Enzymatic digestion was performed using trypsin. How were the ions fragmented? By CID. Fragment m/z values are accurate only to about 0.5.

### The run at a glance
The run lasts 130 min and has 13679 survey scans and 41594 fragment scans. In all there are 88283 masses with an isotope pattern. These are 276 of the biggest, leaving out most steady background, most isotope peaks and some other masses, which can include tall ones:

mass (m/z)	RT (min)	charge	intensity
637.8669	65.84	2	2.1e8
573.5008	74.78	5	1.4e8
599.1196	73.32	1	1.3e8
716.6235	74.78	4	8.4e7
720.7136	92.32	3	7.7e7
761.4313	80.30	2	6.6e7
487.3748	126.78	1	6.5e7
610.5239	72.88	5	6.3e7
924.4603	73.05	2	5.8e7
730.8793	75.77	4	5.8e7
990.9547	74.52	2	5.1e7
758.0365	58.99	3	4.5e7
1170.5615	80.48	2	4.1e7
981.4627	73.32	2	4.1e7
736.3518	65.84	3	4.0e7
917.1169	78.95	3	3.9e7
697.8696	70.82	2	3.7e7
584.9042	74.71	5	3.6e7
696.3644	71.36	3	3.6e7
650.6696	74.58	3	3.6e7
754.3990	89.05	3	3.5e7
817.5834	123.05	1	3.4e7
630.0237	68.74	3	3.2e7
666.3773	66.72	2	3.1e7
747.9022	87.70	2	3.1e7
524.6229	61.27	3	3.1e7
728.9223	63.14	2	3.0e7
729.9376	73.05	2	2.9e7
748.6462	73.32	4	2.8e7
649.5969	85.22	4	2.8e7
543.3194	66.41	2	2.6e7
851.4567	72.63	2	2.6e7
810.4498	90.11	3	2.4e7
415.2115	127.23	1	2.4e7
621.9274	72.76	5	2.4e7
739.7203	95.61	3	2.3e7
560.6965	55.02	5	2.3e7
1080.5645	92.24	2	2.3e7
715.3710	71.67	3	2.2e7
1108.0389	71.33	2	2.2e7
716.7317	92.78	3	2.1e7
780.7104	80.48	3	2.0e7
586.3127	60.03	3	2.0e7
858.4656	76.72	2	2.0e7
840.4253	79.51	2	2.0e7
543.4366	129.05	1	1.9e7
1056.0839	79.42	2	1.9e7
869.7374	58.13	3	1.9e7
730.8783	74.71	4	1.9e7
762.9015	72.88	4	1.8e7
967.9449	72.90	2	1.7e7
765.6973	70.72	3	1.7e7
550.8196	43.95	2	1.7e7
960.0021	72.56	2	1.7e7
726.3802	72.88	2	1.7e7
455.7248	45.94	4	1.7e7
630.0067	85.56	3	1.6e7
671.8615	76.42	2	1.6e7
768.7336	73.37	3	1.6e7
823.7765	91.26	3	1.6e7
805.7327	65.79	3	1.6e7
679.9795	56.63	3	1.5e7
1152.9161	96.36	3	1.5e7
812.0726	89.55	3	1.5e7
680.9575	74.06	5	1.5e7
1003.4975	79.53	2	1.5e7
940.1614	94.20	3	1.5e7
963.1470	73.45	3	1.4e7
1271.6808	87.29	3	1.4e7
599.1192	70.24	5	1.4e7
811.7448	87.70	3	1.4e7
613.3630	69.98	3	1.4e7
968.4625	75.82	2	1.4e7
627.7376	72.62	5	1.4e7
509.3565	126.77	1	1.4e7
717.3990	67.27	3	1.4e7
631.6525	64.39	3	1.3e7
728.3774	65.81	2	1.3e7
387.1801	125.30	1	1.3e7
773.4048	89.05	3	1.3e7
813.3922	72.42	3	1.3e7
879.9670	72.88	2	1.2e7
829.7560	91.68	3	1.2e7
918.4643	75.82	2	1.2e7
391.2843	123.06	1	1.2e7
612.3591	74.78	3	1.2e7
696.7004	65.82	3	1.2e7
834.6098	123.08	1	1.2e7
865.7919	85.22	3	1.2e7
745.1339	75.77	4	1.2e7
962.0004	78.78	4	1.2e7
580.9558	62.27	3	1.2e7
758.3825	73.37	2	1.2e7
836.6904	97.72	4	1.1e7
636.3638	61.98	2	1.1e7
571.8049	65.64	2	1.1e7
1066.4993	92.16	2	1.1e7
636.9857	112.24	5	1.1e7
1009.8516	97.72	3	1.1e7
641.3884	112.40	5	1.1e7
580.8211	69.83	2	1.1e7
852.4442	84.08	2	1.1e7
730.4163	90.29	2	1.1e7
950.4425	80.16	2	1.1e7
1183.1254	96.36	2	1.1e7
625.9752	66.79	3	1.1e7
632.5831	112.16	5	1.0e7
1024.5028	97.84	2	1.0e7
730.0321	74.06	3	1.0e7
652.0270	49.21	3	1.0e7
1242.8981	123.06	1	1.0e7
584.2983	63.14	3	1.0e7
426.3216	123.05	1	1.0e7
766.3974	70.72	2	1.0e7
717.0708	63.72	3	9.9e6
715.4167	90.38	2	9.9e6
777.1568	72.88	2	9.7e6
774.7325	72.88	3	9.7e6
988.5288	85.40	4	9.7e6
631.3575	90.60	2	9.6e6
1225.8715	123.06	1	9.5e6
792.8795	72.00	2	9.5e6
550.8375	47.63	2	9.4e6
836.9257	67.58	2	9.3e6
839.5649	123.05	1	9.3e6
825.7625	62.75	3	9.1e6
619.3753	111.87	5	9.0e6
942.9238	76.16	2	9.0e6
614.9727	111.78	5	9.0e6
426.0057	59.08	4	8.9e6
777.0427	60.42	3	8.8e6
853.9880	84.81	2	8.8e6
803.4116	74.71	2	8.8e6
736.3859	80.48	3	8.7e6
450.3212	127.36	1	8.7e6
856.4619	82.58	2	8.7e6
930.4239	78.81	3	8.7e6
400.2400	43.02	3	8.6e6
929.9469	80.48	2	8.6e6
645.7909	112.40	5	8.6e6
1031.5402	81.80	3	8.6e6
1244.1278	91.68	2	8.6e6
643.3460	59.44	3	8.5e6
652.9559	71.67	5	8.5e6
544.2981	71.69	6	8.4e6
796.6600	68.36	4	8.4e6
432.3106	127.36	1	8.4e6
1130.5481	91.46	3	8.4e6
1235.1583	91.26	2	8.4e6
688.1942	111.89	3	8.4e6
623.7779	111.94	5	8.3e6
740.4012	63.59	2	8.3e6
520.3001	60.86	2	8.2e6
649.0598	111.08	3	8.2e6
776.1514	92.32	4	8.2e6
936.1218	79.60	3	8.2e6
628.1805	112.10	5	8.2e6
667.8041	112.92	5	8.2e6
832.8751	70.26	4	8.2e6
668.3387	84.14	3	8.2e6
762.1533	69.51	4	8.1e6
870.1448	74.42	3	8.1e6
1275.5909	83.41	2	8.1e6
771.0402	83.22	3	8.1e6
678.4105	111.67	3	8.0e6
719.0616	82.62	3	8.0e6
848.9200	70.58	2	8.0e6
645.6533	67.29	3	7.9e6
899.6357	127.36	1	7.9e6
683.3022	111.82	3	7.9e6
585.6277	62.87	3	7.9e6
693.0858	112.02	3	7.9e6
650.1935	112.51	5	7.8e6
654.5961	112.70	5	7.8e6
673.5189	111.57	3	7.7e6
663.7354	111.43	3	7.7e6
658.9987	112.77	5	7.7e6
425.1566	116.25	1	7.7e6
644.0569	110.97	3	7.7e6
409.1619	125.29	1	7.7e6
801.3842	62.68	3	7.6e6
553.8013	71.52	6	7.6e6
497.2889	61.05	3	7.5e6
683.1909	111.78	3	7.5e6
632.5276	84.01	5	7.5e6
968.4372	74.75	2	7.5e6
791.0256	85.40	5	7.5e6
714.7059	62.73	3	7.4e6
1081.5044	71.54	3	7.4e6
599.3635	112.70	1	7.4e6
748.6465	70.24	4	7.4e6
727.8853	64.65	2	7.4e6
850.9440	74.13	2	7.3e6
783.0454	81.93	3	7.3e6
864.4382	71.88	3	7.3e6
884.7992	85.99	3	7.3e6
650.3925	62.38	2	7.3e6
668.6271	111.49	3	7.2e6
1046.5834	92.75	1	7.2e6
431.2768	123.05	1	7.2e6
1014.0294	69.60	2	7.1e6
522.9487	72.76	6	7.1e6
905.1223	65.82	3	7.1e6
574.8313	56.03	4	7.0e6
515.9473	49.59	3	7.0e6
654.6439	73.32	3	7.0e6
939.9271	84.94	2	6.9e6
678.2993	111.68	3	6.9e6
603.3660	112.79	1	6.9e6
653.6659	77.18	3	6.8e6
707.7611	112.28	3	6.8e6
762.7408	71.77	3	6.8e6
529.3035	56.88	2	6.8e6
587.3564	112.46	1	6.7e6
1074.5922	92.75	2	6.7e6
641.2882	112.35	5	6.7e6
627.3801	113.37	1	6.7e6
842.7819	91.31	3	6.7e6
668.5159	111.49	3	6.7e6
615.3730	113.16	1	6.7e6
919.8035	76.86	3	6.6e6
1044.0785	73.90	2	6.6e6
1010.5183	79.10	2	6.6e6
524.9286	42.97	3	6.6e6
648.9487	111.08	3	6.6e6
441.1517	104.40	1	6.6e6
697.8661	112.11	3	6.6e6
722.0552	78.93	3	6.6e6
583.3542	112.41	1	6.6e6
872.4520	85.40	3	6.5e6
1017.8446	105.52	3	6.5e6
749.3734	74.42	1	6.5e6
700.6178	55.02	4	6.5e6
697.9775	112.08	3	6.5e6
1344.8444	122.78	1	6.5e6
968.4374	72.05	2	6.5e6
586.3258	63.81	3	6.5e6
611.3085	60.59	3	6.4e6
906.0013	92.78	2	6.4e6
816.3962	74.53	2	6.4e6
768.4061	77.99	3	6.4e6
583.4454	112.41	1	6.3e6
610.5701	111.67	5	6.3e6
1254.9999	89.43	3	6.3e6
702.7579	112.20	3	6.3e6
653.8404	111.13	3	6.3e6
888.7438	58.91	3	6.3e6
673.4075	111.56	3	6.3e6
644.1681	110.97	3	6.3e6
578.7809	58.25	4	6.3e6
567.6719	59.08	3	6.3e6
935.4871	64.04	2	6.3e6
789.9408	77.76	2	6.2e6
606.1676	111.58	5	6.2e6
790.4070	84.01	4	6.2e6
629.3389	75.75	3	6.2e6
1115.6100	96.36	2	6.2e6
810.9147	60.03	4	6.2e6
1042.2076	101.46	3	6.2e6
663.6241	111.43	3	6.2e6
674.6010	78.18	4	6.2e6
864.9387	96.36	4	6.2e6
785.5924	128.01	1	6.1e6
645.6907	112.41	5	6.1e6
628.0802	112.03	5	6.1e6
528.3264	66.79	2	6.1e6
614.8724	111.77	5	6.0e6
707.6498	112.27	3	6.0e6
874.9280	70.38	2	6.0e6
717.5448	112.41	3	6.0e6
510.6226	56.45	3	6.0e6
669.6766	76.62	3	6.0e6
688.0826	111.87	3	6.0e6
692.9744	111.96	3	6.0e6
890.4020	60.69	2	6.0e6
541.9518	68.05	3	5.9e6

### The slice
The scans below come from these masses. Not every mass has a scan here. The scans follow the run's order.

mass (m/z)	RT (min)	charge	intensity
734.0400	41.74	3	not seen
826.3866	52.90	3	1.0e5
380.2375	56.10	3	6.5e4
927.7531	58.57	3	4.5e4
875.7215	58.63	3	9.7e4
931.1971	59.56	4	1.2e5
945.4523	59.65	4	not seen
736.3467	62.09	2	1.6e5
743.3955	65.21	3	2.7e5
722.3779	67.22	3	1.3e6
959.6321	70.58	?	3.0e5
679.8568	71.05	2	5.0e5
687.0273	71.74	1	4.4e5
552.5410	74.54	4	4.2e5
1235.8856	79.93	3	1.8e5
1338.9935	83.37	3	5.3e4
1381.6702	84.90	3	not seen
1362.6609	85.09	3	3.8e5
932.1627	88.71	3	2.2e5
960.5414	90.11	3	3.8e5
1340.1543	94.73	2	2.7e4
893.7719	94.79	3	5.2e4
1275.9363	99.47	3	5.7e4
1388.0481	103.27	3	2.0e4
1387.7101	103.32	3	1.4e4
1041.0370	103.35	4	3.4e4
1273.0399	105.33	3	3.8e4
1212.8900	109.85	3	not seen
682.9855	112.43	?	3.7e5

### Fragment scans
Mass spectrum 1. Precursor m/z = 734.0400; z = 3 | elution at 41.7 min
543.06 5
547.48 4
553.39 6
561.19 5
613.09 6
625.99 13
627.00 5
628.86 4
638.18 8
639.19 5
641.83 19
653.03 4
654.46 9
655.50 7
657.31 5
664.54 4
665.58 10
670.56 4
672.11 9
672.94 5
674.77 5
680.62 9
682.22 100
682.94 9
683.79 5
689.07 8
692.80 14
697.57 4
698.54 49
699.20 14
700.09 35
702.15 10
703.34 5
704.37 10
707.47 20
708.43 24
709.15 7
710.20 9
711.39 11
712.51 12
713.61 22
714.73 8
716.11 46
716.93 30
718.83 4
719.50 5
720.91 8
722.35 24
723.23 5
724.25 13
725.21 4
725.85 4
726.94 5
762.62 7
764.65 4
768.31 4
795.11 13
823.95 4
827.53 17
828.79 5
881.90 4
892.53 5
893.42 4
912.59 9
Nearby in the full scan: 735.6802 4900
Sequence: APLRVQVQDNEGC[Carbamidomethyl]SVEATVK [90%]
Peak annotations: 827.53 b15²⁺ | 625.99 b11²⁺ | 665.58 b6 | 654.46 b12²⁺ | 892.53 b8

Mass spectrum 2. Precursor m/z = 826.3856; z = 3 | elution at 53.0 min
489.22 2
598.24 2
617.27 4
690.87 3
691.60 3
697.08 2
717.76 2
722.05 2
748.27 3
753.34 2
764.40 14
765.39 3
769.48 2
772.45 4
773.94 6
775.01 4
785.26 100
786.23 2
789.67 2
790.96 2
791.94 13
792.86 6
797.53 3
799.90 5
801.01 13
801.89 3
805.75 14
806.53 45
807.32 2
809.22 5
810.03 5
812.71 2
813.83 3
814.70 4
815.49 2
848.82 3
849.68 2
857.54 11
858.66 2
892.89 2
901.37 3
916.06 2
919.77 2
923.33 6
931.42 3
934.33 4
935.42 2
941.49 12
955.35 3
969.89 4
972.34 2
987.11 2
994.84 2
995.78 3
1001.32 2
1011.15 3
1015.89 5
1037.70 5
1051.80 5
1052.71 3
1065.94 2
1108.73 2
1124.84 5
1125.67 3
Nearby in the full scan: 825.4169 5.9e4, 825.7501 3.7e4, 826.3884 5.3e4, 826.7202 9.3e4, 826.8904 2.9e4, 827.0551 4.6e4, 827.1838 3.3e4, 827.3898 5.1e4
Sequence: [Carbamidomethyl]-ATNYNRGDQSTDYGIFQINSR [40%]
Peak annotations: 764.40 y6 | 801.01 b14²⁺ | 791.94 b14-H2O²⁺ | 857.54 b15²⁺ | 934.33 y8 | 617.27 y5 | 765.39 y6 M+1 | 935.42 y8 M+1

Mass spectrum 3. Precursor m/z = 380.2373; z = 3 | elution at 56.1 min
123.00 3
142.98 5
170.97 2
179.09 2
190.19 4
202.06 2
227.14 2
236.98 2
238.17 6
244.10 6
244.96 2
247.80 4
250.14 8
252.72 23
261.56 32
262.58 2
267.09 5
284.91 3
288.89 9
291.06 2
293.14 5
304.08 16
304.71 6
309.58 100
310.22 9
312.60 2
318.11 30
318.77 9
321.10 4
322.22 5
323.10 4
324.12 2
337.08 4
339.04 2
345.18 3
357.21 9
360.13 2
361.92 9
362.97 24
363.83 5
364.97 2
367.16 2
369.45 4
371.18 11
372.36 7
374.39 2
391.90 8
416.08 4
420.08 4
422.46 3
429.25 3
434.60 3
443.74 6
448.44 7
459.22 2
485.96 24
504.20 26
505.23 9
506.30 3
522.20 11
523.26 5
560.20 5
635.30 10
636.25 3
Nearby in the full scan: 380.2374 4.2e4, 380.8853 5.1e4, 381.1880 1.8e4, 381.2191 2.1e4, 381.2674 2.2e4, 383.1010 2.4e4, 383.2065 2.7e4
Sequence: [Carbamidomethyl]-THILLFLPK [30%]; or TH[Carbamidomethyl]ILLFLPK [10%]
Peak annotations (first sequence): 309.58 y5²⁺ or b5-H2O²⁺ | 261.56 b4²⁺ | 318.11 b5²⁺ | 504.20 y4 | 252.72 y4²⁺ or b4-H2O²⁺ | 522.20 b4 | 635.30 b5 | 357.21 y3 | 505.23 y4 M+1 | 391.90 b6²⁺ | 244.10 y2 | 523.26 b4 M+1 | 636.25 b5 M+1

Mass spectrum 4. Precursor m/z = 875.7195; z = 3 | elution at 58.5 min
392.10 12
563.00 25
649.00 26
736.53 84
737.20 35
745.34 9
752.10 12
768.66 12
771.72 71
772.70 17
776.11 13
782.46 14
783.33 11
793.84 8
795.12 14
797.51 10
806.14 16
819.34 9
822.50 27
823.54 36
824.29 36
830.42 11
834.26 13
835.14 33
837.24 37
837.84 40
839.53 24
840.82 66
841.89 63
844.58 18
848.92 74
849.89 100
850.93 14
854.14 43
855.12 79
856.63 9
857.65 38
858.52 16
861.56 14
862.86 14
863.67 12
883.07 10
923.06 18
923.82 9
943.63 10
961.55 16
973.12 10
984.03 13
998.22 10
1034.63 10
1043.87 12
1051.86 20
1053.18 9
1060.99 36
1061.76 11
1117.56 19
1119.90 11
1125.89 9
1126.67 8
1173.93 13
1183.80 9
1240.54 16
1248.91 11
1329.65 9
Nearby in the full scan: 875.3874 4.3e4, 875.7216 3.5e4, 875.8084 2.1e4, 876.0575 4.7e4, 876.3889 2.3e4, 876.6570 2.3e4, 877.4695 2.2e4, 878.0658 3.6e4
Sequence: DYLLC[Carbamidomethyl]DYNRDGDSYRSPWSN[Deamidated]K [30%]; or DYLLC[Carbamidomethyl]DYNR[Deamidated]DGDSYRSPWSNK [15%]; or DYLLC[Carbamidomethyl]DYN[Deamidated]RDGDSYRSPWSNK [5%]
Peak annotations (first sequence): 1060.99 y17²⁺ | 1117.56 y18²⁺ | 1240.54 y10 | 392.10 b3

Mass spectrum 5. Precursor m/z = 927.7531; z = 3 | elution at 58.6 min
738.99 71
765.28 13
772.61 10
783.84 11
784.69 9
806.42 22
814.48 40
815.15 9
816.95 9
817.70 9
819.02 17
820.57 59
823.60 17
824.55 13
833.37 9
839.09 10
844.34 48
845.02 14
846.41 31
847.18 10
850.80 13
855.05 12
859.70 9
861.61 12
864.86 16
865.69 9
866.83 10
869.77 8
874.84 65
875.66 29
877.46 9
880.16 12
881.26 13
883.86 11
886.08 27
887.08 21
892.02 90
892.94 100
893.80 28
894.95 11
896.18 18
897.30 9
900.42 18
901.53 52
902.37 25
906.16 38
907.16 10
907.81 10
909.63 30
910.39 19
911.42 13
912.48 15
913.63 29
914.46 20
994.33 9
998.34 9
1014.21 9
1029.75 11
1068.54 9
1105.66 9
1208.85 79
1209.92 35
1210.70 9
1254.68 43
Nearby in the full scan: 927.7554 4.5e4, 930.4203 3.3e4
Sequence: SYNPFDDDVEEEDTRPAPWKDVR as its M+1 isotope [30%]
Peak annotations: 1208.85 y20²⁺ | 844.34 y21³⁺

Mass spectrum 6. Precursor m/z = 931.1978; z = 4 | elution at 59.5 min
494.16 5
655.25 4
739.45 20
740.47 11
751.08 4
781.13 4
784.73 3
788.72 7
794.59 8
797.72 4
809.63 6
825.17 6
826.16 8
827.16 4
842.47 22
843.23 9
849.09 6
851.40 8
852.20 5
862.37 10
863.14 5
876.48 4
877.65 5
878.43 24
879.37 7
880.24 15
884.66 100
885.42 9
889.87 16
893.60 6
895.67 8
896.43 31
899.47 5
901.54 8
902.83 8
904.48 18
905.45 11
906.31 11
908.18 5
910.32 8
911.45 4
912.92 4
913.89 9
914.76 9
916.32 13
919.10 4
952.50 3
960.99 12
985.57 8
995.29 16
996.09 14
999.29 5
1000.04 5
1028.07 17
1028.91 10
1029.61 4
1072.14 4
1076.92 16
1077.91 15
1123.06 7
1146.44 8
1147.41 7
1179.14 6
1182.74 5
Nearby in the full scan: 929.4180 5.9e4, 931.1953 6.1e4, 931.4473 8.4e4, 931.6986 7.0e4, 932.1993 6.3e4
Sequence: GMPAHFSDSAQTEAC[Carbamidomethyl]YHMLSRPQPAPDPLLLQR [90%]
Peak annotations: 739.45 y6 | 995.29 b27³⁺ | 740.47 y6 M+1 | 794.59 y14²⁺ | 1146.44 y30³⁺ or y19²⁺ | 494.16 b5

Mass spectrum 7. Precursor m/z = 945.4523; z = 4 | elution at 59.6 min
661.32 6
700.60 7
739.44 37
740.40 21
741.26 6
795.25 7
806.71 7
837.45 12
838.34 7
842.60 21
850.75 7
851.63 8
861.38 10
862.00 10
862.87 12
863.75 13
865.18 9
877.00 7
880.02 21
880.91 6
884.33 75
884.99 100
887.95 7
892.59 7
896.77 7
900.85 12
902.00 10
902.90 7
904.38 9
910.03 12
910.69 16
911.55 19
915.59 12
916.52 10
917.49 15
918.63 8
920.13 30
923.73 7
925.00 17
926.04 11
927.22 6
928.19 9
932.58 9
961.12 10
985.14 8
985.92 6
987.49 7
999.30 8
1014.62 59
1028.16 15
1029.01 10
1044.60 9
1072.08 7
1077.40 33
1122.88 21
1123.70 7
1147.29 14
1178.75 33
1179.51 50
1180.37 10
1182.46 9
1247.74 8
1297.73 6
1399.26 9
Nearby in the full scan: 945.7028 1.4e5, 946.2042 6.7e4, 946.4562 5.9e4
Sequence: unidentified

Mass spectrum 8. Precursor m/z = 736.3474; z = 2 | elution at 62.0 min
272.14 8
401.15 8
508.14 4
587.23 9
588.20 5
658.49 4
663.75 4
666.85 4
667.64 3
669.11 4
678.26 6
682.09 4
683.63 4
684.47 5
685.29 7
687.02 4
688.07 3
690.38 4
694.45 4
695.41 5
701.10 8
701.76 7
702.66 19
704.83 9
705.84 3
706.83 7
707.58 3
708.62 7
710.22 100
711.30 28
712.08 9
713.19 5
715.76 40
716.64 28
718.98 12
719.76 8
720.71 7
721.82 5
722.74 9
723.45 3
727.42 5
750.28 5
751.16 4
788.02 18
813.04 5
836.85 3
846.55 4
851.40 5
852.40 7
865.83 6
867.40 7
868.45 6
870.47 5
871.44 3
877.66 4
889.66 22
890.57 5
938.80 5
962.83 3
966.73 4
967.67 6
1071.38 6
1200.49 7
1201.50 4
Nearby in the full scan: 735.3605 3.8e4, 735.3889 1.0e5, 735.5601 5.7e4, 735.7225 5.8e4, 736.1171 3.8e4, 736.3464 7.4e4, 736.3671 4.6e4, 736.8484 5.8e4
Sequence: [Carbamidomethyl]-ASEYLTYWEPR [30%]
Peak annotations: 587.23 y4 | 401.15 y3 | 272.14 y2 | 1200.49 b9 | 867.40 b7-H2O | 1071.38 b8 | 750.28 y5 | 851.40 y6 | 588.20 y4 M+1 | 508.14 b4 | 1201.50 b9 M+1

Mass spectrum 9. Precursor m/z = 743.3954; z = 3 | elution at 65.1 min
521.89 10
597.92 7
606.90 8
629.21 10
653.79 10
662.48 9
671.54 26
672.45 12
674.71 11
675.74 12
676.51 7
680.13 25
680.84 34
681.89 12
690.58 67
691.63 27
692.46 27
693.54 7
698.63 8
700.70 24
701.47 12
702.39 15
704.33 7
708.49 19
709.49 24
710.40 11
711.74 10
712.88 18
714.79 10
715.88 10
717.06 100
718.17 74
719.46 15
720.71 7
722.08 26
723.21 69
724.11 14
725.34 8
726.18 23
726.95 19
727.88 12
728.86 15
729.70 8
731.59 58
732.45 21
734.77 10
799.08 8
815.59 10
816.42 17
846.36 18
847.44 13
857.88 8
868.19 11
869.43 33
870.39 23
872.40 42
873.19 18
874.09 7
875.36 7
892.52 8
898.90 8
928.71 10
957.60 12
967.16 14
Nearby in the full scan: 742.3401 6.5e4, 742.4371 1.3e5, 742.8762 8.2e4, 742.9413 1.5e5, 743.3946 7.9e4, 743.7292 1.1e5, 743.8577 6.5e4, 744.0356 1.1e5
Sequence: RFSTPDAAPVSTEPAWLALAK [85%]; or FSTPDAAPVSTEPAWLALAKR [5%]
Peak annotations (first sequence): 869.43 y8 | 870.39 y8 M+1 | 846.36 b8 | 728.86 b14²⁺ | 521.89 b10²⁺ | 704.33 b6

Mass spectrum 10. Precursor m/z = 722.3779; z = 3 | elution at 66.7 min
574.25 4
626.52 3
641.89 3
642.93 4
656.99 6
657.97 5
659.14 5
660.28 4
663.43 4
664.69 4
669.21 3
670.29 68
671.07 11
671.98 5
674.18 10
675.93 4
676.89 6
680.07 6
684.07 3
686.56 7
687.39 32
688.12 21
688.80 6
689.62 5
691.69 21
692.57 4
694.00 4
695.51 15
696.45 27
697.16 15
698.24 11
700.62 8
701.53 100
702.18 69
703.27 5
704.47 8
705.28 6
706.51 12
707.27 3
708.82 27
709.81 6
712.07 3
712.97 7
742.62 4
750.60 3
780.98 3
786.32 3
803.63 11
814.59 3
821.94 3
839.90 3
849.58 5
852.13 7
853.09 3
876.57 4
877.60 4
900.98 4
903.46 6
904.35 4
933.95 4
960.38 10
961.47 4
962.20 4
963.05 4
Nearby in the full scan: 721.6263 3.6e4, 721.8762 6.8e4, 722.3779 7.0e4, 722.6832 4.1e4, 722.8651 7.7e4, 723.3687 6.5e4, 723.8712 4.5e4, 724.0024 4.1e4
Sequence: no reliable match

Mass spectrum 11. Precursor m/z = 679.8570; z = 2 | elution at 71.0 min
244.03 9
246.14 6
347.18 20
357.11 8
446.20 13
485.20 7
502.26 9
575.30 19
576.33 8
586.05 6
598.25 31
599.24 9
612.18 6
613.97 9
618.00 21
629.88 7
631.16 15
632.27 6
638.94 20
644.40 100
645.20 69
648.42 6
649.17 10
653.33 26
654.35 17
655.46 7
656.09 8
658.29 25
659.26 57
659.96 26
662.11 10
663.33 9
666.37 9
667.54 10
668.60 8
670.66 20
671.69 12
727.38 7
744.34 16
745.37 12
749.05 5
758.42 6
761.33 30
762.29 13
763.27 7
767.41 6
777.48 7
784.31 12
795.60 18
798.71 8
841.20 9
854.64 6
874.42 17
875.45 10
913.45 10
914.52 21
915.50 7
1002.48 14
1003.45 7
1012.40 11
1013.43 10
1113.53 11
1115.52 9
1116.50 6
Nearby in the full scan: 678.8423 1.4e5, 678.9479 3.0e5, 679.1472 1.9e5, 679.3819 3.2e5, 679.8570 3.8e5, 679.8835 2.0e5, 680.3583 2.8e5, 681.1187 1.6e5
Sequence: [Carbamidomethyl]-DALQLWEVTAR [70%]
Peak annotations: 598.25 b5 | 761.33 y6 | 347.18 y3 | 670.66 precursor-H2O²⁺ | 575.30 y5 | 874.42 y7 | 744.34 y6-NH3 | 1002.48 y8 | 762.29 y6 M+1 | 446.20 y4 | 784.31 b6 | 1113.53 b9 | 1012.40 b8 | 875.45 y7 M+1 | 913.45 b7 | 599.24 b5 M+1 | 1115.52 y9 | 244.03 b2 | 357.11 b3 | 576.33 y5 M+1 | 485.20 b4 | 1003.45 y8 M+1 | 246.14 y2 | 1116.50 y9 M+1 | 767.41 b6-NH3

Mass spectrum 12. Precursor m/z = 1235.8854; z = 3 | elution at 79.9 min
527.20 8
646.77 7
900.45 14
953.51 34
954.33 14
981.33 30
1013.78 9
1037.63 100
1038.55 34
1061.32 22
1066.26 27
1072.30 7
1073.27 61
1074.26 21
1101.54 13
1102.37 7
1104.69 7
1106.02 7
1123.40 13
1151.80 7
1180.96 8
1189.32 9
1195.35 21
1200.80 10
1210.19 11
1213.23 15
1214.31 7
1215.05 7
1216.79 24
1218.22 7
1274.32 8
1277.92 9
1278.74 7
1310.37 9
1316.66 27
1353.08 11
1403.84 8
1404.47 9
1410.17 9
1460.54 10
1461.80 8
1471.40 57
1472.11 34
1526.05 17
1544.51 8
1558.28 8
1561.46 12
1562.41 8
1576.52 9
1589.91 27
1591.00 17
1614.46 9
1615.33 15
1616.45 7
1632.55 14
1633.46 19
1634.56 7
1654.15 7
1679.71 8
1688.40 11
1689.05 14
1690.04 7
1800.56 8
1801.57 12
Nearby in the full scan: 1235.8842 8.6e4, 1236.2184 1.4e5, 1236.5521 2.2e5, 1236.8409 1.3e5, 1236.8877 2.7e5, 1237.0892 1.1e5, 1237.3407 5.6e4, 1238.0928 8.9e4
Sequence: [Carbamidomethyl]-GNDAIQC[Carbamidomethyl]ADSGQWTAPAPFC[Carbamidomethyl]EALQC[Carbamidomethyl]PEFPVPSK [30%]
Peak annotations: 1037.63 y18²⁺ | 1073.27 y19²⁺ | 953.51 y16²⁺ | 1589.91 y28²⁺ | 1216.79 y21²⁺ | 1526.05 y27²⁺ | 900.45 y8 | 1632.55 b15 | 1123.40 y20²⁺ | 1561.46 b14 | 1353.08 y24²⁺ | 1688.40 b30²⁺ | 1460.54 b13 | 1410.17 y25²⁺ | 527.20 y5 | 1800.56 b17 | 1562.41 b14 M+1 | 1274.32 b12 | 1544.51 b14-NH3 | 1403.84 b25²⁺ | 1072.30 b10-NH3

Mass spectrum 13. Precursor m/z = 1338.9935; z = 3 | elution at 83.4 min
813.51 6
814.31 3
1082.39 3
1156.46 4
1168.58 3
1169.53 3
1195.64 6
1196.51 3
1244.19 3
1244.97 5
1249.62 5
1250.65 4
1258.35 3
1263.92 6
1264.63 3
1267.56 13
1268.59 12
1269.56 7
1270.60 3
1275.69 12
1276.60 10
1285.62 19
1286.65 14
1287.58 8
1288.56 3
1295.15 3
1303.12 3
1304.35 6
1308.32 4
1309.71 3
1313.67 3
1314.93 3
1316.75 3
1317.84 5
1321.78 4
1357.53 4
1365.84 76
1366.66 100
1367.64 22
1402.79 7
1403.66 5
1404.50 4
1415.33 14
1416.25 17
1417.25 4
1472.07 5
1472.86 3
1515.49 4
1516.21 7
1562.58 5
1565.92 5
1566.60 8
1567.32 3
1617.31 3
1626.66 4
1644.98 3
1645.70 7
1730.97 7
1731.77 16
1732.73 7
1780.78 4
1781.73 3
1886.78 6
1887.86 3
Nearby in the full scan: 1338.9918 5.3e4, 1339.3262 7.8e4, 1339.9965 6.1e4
Sequence: ILTQVGDGTTSLVPGWNLFC[Carbamidomethyl]TEPEPVTSFHC[Carbamidomethyl]EVVPK [90%]
Peak annotations: 1365.84 y23²⁺ | 1285.62 b13 or y11-NH3 | 1415.33 y24²⁺ | 1267.56 b13-H2O | 1268.59 b13-H2O M+1 | 1730.97 y31²⁺ | 1515.49 y26²⁺ | 1168.58 b12-H2O | 1244.19 b23²⁺ | 1644.98 y29²⁺

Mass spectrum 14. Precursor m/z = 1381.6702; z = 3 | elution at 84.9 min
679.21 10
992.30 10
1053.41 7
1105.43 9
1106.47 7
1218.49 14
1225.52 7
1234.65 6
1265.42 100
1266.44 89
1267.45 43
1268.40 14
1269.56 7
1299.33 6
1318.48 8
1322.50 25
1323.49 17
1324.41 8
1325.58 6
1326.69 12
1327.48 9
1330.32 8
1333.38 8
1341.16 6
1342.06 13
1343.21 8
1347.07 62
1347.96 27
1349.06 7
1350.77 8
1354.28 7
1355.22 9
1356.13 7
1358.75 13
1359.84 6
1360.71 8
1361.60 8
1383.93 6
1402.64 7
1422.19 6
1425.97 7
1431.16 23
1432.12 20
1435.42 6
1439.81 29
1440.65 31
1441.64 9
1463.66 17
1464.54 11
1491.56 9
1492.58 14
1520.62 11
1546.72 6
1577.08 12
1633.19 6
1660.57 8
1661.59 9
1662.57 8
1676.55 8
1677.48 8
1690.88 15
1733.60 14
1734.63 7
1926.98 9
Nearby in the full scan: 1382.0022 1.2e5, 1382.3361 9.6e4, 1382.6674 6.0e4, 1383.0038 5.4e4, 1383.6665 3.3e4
Sequence: [Carbamidomethyl]-AYSGSQIDILIDQGKDDEFLSNGQLLPDNFIAAC[Carbamidomethyl]TEK [40%]
Peak annotations: 1265.42 y11 | 1266.44 y11 M+1 | 1439.81 b26²⁺ | 1431.16 b26-NH3²⁺ or b26-H2O²⁺ | 1463.66 y26²⁺ | 1218.49 b11 | 1342.06 y24²⁺ | 1326.69 b24²⁺ | 992.30 b9 | 679.21 y6 | 1491.56 y13 | 1105.43 b10 | 1676.55 y15 or b30²⁺ | 1361.60 y12-NH3 | 1106.47 b10 M+1 | 1053.41 y9 | 1633.19 y29²⁺

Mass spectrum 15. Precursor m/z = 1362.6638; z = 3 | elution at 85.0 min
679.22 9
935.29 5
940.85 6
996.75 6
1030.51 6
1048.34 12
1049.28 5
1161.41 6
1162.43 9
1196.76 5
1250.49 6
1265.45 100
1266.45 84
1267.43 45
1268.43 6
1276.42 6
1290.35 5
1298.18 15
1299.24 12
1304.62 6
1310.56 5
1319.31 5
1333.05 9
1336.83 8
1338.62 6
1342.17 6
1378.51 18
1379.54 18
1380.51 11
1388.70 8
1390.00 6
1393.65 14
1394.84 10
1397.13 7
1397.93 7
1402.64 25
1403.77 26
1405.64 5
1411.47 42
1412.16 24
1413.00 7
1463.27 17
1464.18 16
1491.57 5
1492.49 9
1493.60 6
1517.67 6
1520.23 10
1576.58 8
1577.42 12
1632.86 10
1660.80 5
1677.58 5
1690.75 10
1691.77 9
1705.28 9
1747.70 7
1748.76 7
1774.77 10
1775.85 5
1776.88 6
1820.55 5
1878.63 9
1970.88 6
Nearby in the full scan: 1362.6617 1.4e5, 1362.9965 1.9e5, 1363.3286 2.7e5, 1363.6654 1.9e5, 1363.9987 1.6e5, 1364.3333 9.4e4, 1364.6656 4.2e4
Sequence: AYSGSQIDILIDQGKDDEFLSNGQLLPDNFIAAC[Carbamidomethyl]TEK [90%]
Peak annotations: 1265.45 y11 | 1266.45 y11 M+1 | 1411.47 b26²⁺ | 1402.64 b26-NH3²⁺ or b26-H2O²⁺ | 1378.51 y12 | 1379.54 y12 M+1 | 1463.27 y26²⁺ | 1298.18 b24²⁺ | 1048.34 b10 or b19²⁺ | 1690.75 y30²⁺ | 1632.86 y29²⁺ | 679.22 y6 | 1161.41 b11 | 1030.51 b10-H2O | 1517.67 b28²⁺ | 1276.42 b12 | 1491.57 y13 | 1405.64 y25²⁺ | 935.29 b9

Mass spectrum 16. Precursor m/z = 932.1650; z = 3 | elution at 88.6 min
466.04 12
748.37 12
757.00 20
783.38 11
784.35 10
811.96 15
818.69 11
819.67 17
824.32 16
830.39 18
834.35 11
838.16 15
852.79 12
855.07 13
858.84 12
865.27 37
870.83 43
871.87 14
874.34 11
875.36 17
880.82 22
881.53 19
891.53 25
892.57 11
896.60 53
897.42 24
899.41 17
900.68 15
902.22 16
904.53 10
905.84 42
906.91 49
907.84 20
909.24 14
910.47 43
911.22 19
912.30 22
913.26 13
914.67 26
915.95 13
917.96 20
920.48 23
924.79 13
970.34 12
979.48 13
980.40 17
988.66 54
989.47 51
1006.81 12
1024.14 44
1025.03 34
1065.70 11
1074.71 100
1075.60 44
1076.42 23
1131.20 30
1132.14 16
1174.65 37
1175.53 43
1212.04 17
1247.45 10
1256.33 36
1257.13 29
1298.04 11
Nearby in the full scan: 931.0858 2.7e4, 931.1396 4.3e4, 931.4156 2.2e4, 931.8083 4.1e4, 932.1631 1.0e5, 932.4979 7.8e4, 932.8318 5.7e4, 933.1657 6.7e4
Sequence: ALVYSITAQSTFNDLQDLREQILR [90%]
Peak annotations: 1074.71 y18²⁺ | 988.66 y16²⁺ | 1024.14 y17²⁺ | 870.83 y22³⁺ | 1174.65 y20²⁺ | 1256.33 y21²⁺ | 1131.20 y19²⁺ | 830.39 y13²⁺ | 924.79 y15²⁺ | 748.37 b7

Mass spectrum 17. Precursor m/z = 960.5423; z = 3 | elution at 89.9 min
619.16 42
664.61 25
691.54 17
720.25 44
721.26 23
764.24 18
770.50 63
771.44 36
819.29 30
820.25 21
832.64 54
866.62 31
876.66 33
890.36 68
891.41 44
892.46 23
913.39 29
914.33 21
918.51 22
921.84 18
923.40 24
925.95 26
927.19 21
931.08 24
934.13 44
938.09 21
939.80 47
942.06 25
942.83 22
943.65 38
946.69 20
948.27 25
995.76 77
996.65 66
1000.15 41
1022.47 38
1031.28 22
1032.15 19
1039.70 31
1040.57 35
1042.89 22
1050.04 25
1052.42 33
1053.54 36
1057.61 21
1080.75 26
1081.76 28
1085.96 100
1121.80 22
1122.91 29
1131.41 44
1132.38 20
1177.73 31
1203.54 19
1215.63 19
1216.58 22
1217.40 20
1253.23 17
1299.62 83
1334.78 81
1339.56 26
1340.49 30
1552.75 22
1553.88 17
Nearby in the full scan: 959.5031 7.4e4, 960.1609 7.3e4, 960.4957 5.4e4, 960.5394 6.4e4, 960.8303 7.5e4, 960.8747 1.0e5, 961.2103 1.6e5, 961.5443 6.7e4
Sequence: VISIINAALTDIEKAPLNIAVTGETGAGK [90%]
Peak annotations: 995.76 b19²⁺ | 890.36 y10 | 891.41 y10 M+1 | 720.25 y8 | 1131.41 b22²⁺ | 619.16 y7 | 1177.73 y24²⁺ | 819.29 y9 | 1080.75 b21²⁺ | 664.61 y14²⁺ | 1050.04 y21²⁺ | 721.26 y8 M+1 | 1552.75 b15 | 1031.28 b20²⁺ | 764.24 y16²⁺ or b8-H2O | 1553.88 b15 M+1

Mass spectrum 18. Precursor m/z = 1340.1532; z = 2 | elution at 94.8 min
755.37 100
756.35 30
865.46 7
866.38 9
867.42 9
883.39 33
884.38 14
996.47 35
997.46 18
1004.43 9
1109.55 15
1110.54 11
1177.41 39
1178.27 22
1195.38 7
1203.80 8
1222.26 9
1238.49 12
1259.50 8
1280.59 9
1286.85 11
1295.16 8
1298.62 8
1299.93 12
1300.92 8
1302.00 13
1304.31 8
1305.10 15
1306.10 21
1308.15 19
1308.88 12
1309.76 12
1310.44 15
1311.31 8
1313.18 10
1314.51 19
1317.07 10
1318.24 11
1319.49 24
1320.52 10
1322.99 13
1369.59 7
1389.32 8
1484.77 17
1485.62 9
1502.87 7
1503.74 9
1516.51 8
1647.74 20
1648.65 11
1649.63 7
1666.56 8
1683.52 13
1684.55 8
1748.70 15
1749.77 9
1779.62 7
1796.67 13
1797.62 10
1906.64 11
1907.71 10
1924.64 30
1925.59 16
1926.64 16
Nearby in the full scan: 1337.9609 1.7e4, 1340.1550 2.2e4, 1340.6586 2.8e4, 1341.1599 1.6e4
Sequence: MSEQLNDLTYDMEILQPLLEQR [90%]
Peak annotations: 755.37 y6 | 1177.41 b10-H2O | 996.47 y8 | 883.39 y7 | 1924.64 b16 | 756.35 y6 M+1 | 1178.27 b10-H2O M+1 | 1647.74 y13 | 997.46 y8 M+1 | 1484.77 y12 | 1925.59 b16 M+1 | 1748.70 y14 | 1109.55 y9 | 1310.44 b11 | 884.38 y7 M+1 | 1683.52 b14 | 1796.67 b15 | 1238.49 y10 | 1648.65 y13 M+1 | 1110.54 y9 M+1 | 1797.62 b15 M+1 | 866.38 y7-NH3 | 1485.62 y12 M+1 | 1749.77 y14 M+1 | 1004.43 a9 | 1311.31 b11 M+1 | 1666.56 b14-NH3 | 1684.55 b14 M+1 | 865.46 y7-H2O | 1195.38 b10 | 1779.62 b15-NH3 | 1369.59 y11

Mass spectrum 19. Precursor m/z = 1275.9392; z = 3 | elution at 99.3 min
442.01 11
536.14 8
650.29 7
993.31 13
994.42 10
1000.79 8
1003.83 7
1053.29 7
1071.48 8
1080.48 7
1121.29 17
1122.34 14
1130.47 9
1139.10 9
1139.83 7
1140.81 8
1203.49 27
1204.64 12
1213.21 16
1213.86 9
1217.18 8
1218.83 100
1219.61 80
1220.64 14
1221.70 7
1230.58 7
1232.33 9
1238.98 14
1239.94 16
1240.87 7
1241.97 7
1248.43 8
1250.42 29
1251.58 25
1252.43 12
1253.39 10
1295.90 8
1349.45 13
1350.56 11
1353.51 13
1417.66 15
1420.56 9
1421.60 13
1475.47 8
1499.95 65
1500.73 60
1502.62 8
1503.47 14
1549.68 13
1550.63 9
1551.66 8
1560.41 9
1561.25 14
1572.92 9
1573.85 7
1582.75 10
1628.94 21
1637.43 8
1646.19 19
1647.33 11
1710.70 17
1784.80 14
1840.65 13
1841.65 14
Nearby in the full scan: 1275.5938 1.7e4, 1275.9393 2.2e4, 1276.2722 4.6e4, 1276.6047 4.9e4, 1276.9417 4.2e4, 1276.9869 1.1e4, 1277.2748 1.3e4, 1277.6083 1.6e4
Sequence: ATPPQIVN[Deamidated]GNHYC[Carbamidomethyl]GDYELFVEAVEQDTLQEFLK [55%]; or ATPPQIVNGN[Deamidated]HYC[Carbamidomethyl]GDYELFVEAVEQDTLQEFLK [10%]
Peak annotations (first sequence): 1218.83 y31³⁺ | 1250.42 y10 | 1203.49 b21²⁺ | 1251.58 y10 M+1 | 1646.19 b29²⁺ | 1121.29 y9 | 1710.70 b30²⁺ | 1238.98 b22²⁺ | 1122.34 y9 M+1 | 1353.51 b24²⁺ | 1840.65 b32²⁺ | 1549.68 y13 | 993.31 y8 or b10 | 1349.45 y11 | 1350.56 y11 M+1 | 1560.41 y26²⁺ | 1550.63 y13 M+1 | 1130.47 b11 | 1420.56 y12 | 1139.10 b20²⁺ | 1502.62 y25²⁺ | 536.14 y4 | 1080.48 b19-H2O²⁺

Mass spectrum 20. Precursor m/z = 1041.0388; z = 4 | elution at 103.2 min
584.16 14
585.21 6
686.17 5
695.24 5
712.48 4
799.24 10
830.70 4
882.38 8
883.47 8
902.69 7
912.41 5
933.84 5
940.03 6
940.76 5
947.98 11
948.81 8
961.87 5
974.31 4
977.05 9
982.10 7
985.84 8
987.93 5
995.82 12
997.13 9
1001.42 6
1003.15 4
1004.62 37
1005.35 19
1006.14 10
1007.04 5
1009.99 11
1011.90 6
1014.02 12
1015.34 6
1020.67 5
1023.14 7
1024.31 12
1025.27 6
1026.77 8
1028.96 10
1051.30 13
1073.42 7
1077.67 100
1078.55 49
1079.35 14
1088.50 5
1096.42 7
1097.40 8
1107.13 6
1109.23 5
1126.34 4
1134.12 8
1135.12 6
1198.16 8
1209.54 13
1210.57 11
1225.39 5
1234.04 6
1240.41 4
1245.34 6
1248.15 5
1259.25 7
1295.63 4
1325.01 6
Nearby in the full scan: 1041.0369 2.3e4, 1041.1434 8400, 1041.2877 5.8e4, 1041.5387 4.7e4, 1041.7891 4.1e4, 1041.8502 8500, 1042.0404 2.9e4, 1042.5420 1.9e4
Sequence: DVLVTQLLDVLNNEEAQLPDPAIEDQGQEYVQPILNK [90%]
Peak annotations: 1077.67 y19²⁺ | 1004.62 b18²⁺ | 584.16 y5 | 1209.54 b11 | 1210.57 b11 M+1 | 947.98 b17²⁺ | 1028.96 y18²⁺ | 1198.16 y21²⁺ | 882.38 b8 | 1134.12 y20²⁺ | 1096.42 b10 | 585.21 y5 M+1 | 974.31 y8

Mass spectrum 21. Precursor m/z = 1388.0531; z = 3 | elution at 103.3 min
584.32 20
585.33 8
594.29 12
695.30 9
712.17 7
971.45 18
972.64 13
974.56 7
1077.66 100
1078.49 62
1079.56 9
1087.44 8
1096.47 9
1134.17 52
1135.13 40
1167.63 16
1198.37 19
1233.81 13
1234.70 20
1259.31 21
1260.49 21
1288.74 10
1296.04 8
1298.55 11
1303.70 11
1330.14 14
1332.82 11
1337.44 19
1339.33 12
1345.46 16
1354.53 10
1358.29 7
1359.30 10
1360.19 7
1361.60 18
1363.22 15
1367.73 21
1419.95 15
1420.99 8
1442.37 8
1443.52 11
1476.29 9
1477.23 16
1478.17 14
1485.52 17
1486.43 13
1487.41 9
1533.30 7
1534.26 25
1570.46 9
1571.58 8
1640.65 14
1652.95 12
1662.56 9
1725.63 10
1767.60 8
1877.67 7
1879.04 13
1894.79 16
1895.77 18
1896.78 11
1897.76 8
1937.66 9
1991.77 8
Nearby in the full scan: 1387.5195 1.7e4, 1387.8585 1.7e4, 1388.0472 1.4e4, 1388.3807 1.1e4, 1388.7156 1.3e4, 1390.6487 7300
Sequence: DVLVTQLLDVLNNEEAQLPDPAIEDQGQEYVQPILNK as its M+1 isotope [30%]; or DVLVTQLLDVLNN[Deamidated]EEAQLPDPAIEDQGQEYVQPILNK [20%]; or DVLVTQLLDVLN[Deamidated]NEEAQLPDPAIEDQGQEYVQPILNK [20%]; or DVLVTQLLDVLNNEEAQ[Deamidated]LPDPAIEDQGQEYVQPILNK [15%]
Peak annotations (first sequence): 1077.66 y19²⁺ | 1134.17 y20²⁺ | 584.32 y5 | 1198.37 y21²⁺ | 971.45 y17²⁺ | 1894.79 b34²⁺ or b17 | 1419.95 y25²⁺ | 1640.65 y29²⁺ | 1233.81 y22²⁺ | 1298.55 y23²⁺ | 1725.63 b31²⁺ | 1288.74 y11 | 1096.47 b10 | 585.33 y5 M+1 | 974.56 y8 | 1533.30 y27²⁺

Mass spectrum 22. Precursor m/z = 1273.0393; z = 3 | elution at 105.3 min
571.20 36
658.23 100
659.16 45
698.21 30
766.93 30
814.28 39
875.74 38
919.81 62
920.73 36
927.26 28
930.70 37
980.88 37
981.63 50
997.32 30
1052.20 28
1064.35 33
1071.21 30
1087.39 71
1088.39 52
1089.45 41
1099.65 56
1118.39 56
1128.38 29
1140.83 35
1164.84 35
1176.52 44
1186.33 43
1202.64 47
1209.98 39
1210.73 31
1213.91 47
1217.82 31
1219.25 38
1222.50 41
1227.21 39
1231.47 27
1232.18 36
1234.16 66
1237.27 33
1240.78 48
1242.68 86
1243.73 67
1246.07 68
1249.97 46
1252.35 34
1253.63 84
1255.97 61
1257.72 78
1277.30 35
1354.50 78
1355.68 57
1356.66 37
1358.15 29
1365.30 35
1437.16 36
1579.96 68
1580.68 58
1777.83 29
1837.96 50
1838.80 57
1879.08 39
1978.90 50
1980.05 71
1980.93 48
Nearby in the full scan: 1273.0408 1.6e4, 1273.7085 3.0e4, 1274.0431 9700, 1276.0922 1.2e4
Sequence: QVLFPLPTPLPVFTLLTTPGSELPAVC[Carbamidomethyl]IGVSPGQAAK as its M+1 isotope [90%]
Peak annotations: 658.23 y7 | 1257.72 y25²⁺ or y13 | 1354.50 y14 | 1087.39 y11 | 1980.05 b18 M+1 | 1579.96 b30²⁺ | 919.81 y19²⁺ | 1838.80 y19 M+1 | 1088.39 y11 M+1 | 1978.90 b18 | 1837.96 y19 | 659.16 y7 M+1 | 1186.33 y12 | 814.28 y9 | 1232.18 b23²⁺ | 571.20 y6 | 1365.30 b26²⁺ | 698.21 b6 | 927.26 y10

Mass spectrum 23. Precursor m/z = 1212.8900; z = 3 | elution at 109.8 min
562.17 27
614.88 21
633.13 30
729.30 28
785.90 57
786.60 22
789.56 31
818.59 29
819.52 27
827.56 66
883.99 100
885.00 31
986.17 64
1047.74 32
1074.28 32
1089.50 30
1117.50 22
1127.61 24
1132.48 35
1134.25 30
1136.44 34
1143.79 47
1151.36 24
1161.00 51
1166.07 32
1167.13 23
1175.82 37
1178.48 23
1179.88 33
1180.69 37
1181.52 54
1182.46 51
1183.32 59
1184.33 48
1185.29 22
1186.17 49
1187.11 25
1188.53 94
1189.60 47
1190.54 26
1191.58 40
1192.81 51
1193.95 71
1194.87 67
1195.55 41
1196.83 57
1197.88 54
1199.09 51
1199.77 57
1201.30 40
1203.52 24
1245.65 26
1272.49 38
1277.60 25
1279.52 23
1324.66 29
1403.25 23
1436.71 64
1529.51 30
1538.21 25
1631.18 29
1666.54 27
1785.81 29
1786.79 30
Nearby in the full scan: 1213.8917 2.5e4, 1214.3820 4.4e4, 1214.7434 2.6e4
Sequence: DSTLIMQLLRD[Carbamidomethyl]NLTLWTSDTQGDEAEAGEGGEN [10%]; or DSTLIM[Carbamidomethyl]QLLRDNLTLWTSDTQGDEAEAGEGGEN [10%]; or [Carbamidomethyl]-DSTLIMQLLRDNLTLWTSDTQGDEAEAGEGGEN [5%]
Peak annotations (first sequence): 1188.53 b20²⁺ | 986.17 b16²⁺ | 785.90 b13²⁺ | 789.56 b7 | 1529.51 b27-H2O²⁺ | 633.13 y7 | 1134.25 y12 | 1631.18 b29²⁺ | 729.30 b12²⁺ | 562.17 y6 | 1666.54 y17 | 1538.21 b27²⁺ | 1117.50 y12-NH3

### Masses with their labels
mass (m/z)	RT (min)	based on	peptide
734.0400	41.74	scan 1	APLRVQVQDNEGC[Carbamidomethyl]SVEATVK
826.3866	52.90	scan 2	[Carbamidomethyl]-ATNYNRGDQSTDYGIFQINSR (only a guess)
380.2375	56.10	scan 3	[Carbamidomethyl]-THILLFLPK (only a guess)
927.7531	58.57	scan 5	SYNPFDDDVEEEDTRPAPWKDVR as its M+1 isotope (only a guess)
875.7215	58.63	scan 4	DYLLC[Carbamidomethyl]DYNRDGDSYRSPWSN[Deamidated]K (only a guess)
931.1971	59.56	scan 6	GMPAHFSDSAQTEAC[Carbamidomethyl]YHMLSRPQPAPDPLLLQR
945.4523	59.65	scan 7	unlabelled
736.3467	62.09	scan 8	[Carbamidomethyl]-ASEYLTYWEPR (only a guess)
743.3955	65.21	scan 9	RFSTPDAAPVSTEPAWLALAK
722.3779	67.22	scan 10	unlabelled
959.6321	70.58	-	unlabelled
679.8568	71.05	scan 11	[Carbamidomethyl]-DALQLWEVTAR (uncertain)
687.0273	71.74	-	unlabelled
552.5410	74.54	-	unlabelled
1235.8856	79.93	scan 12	[Carbamidomethyl]-GNDAIQC[Carbamidomethyl]ADSGQWTAPAPFC[Carbamidomethyl]EALQC[Carbamidomethyl]PEFPVPSK (only a guess)
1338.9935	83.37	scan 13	ILTQVGDGTTSLVPGWNLFC[Carbamidomethyl]TEPEPVTSFHC[Carbamidomethyl]EVVPK
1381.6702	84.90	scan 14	[Carbamidomethyl]-AYSGSQIDILIDQGKDDEFLSNGQLLPDNFIAAC[Carbamidomethyl]TEK (only a guess)
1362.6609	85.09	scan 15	AYSGSQIDILIDQGKDDEFLSNGQLLPDNFIAAC[Carbamidomethyl]TEK
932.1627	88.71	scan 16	ALVYSITAQSTFNDLQDLREQILR
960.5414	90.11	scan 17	VISIINAALTDIEKAPLNIAVTGETGAGK
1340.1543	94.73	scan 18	MSEQLNDLTYDMEILQPLLEQR
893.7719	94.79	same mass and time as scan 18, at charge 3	MSEQLNDLTYDMEILQPLLEQR
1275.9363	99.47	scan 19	ATPPQIVN[Deamidated]GNHYC[Carbamidomethyl]GDYELFVEAVEQDTLQEFLK (uncertain)
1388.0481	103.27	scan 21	DVLVTQLLDVLNNEEAQLPDPAIEDQGQEYVQPILNK as its M+1 isotope (uncertain)
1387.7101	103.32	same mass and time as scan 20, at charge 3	DVLVTQLLDVLNNEEAQLPDPAIEDQGQEYVQPILNK
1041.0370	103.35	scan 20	DVLVTQLLDVLNNEEAQLPDPAIEDQGQEYVQPILNK
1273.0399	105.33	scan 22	QVLFPLPTPLPVFTLLTTPGSELPAVC[Carbamidomethyl]IGVSPGQAAK as its M+1 isotope
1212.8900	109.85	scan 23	DSTLIMQLLRD[Carbamidomethyl]NLTLWTSDTQGDEAEAGEGGEN (only a guess)
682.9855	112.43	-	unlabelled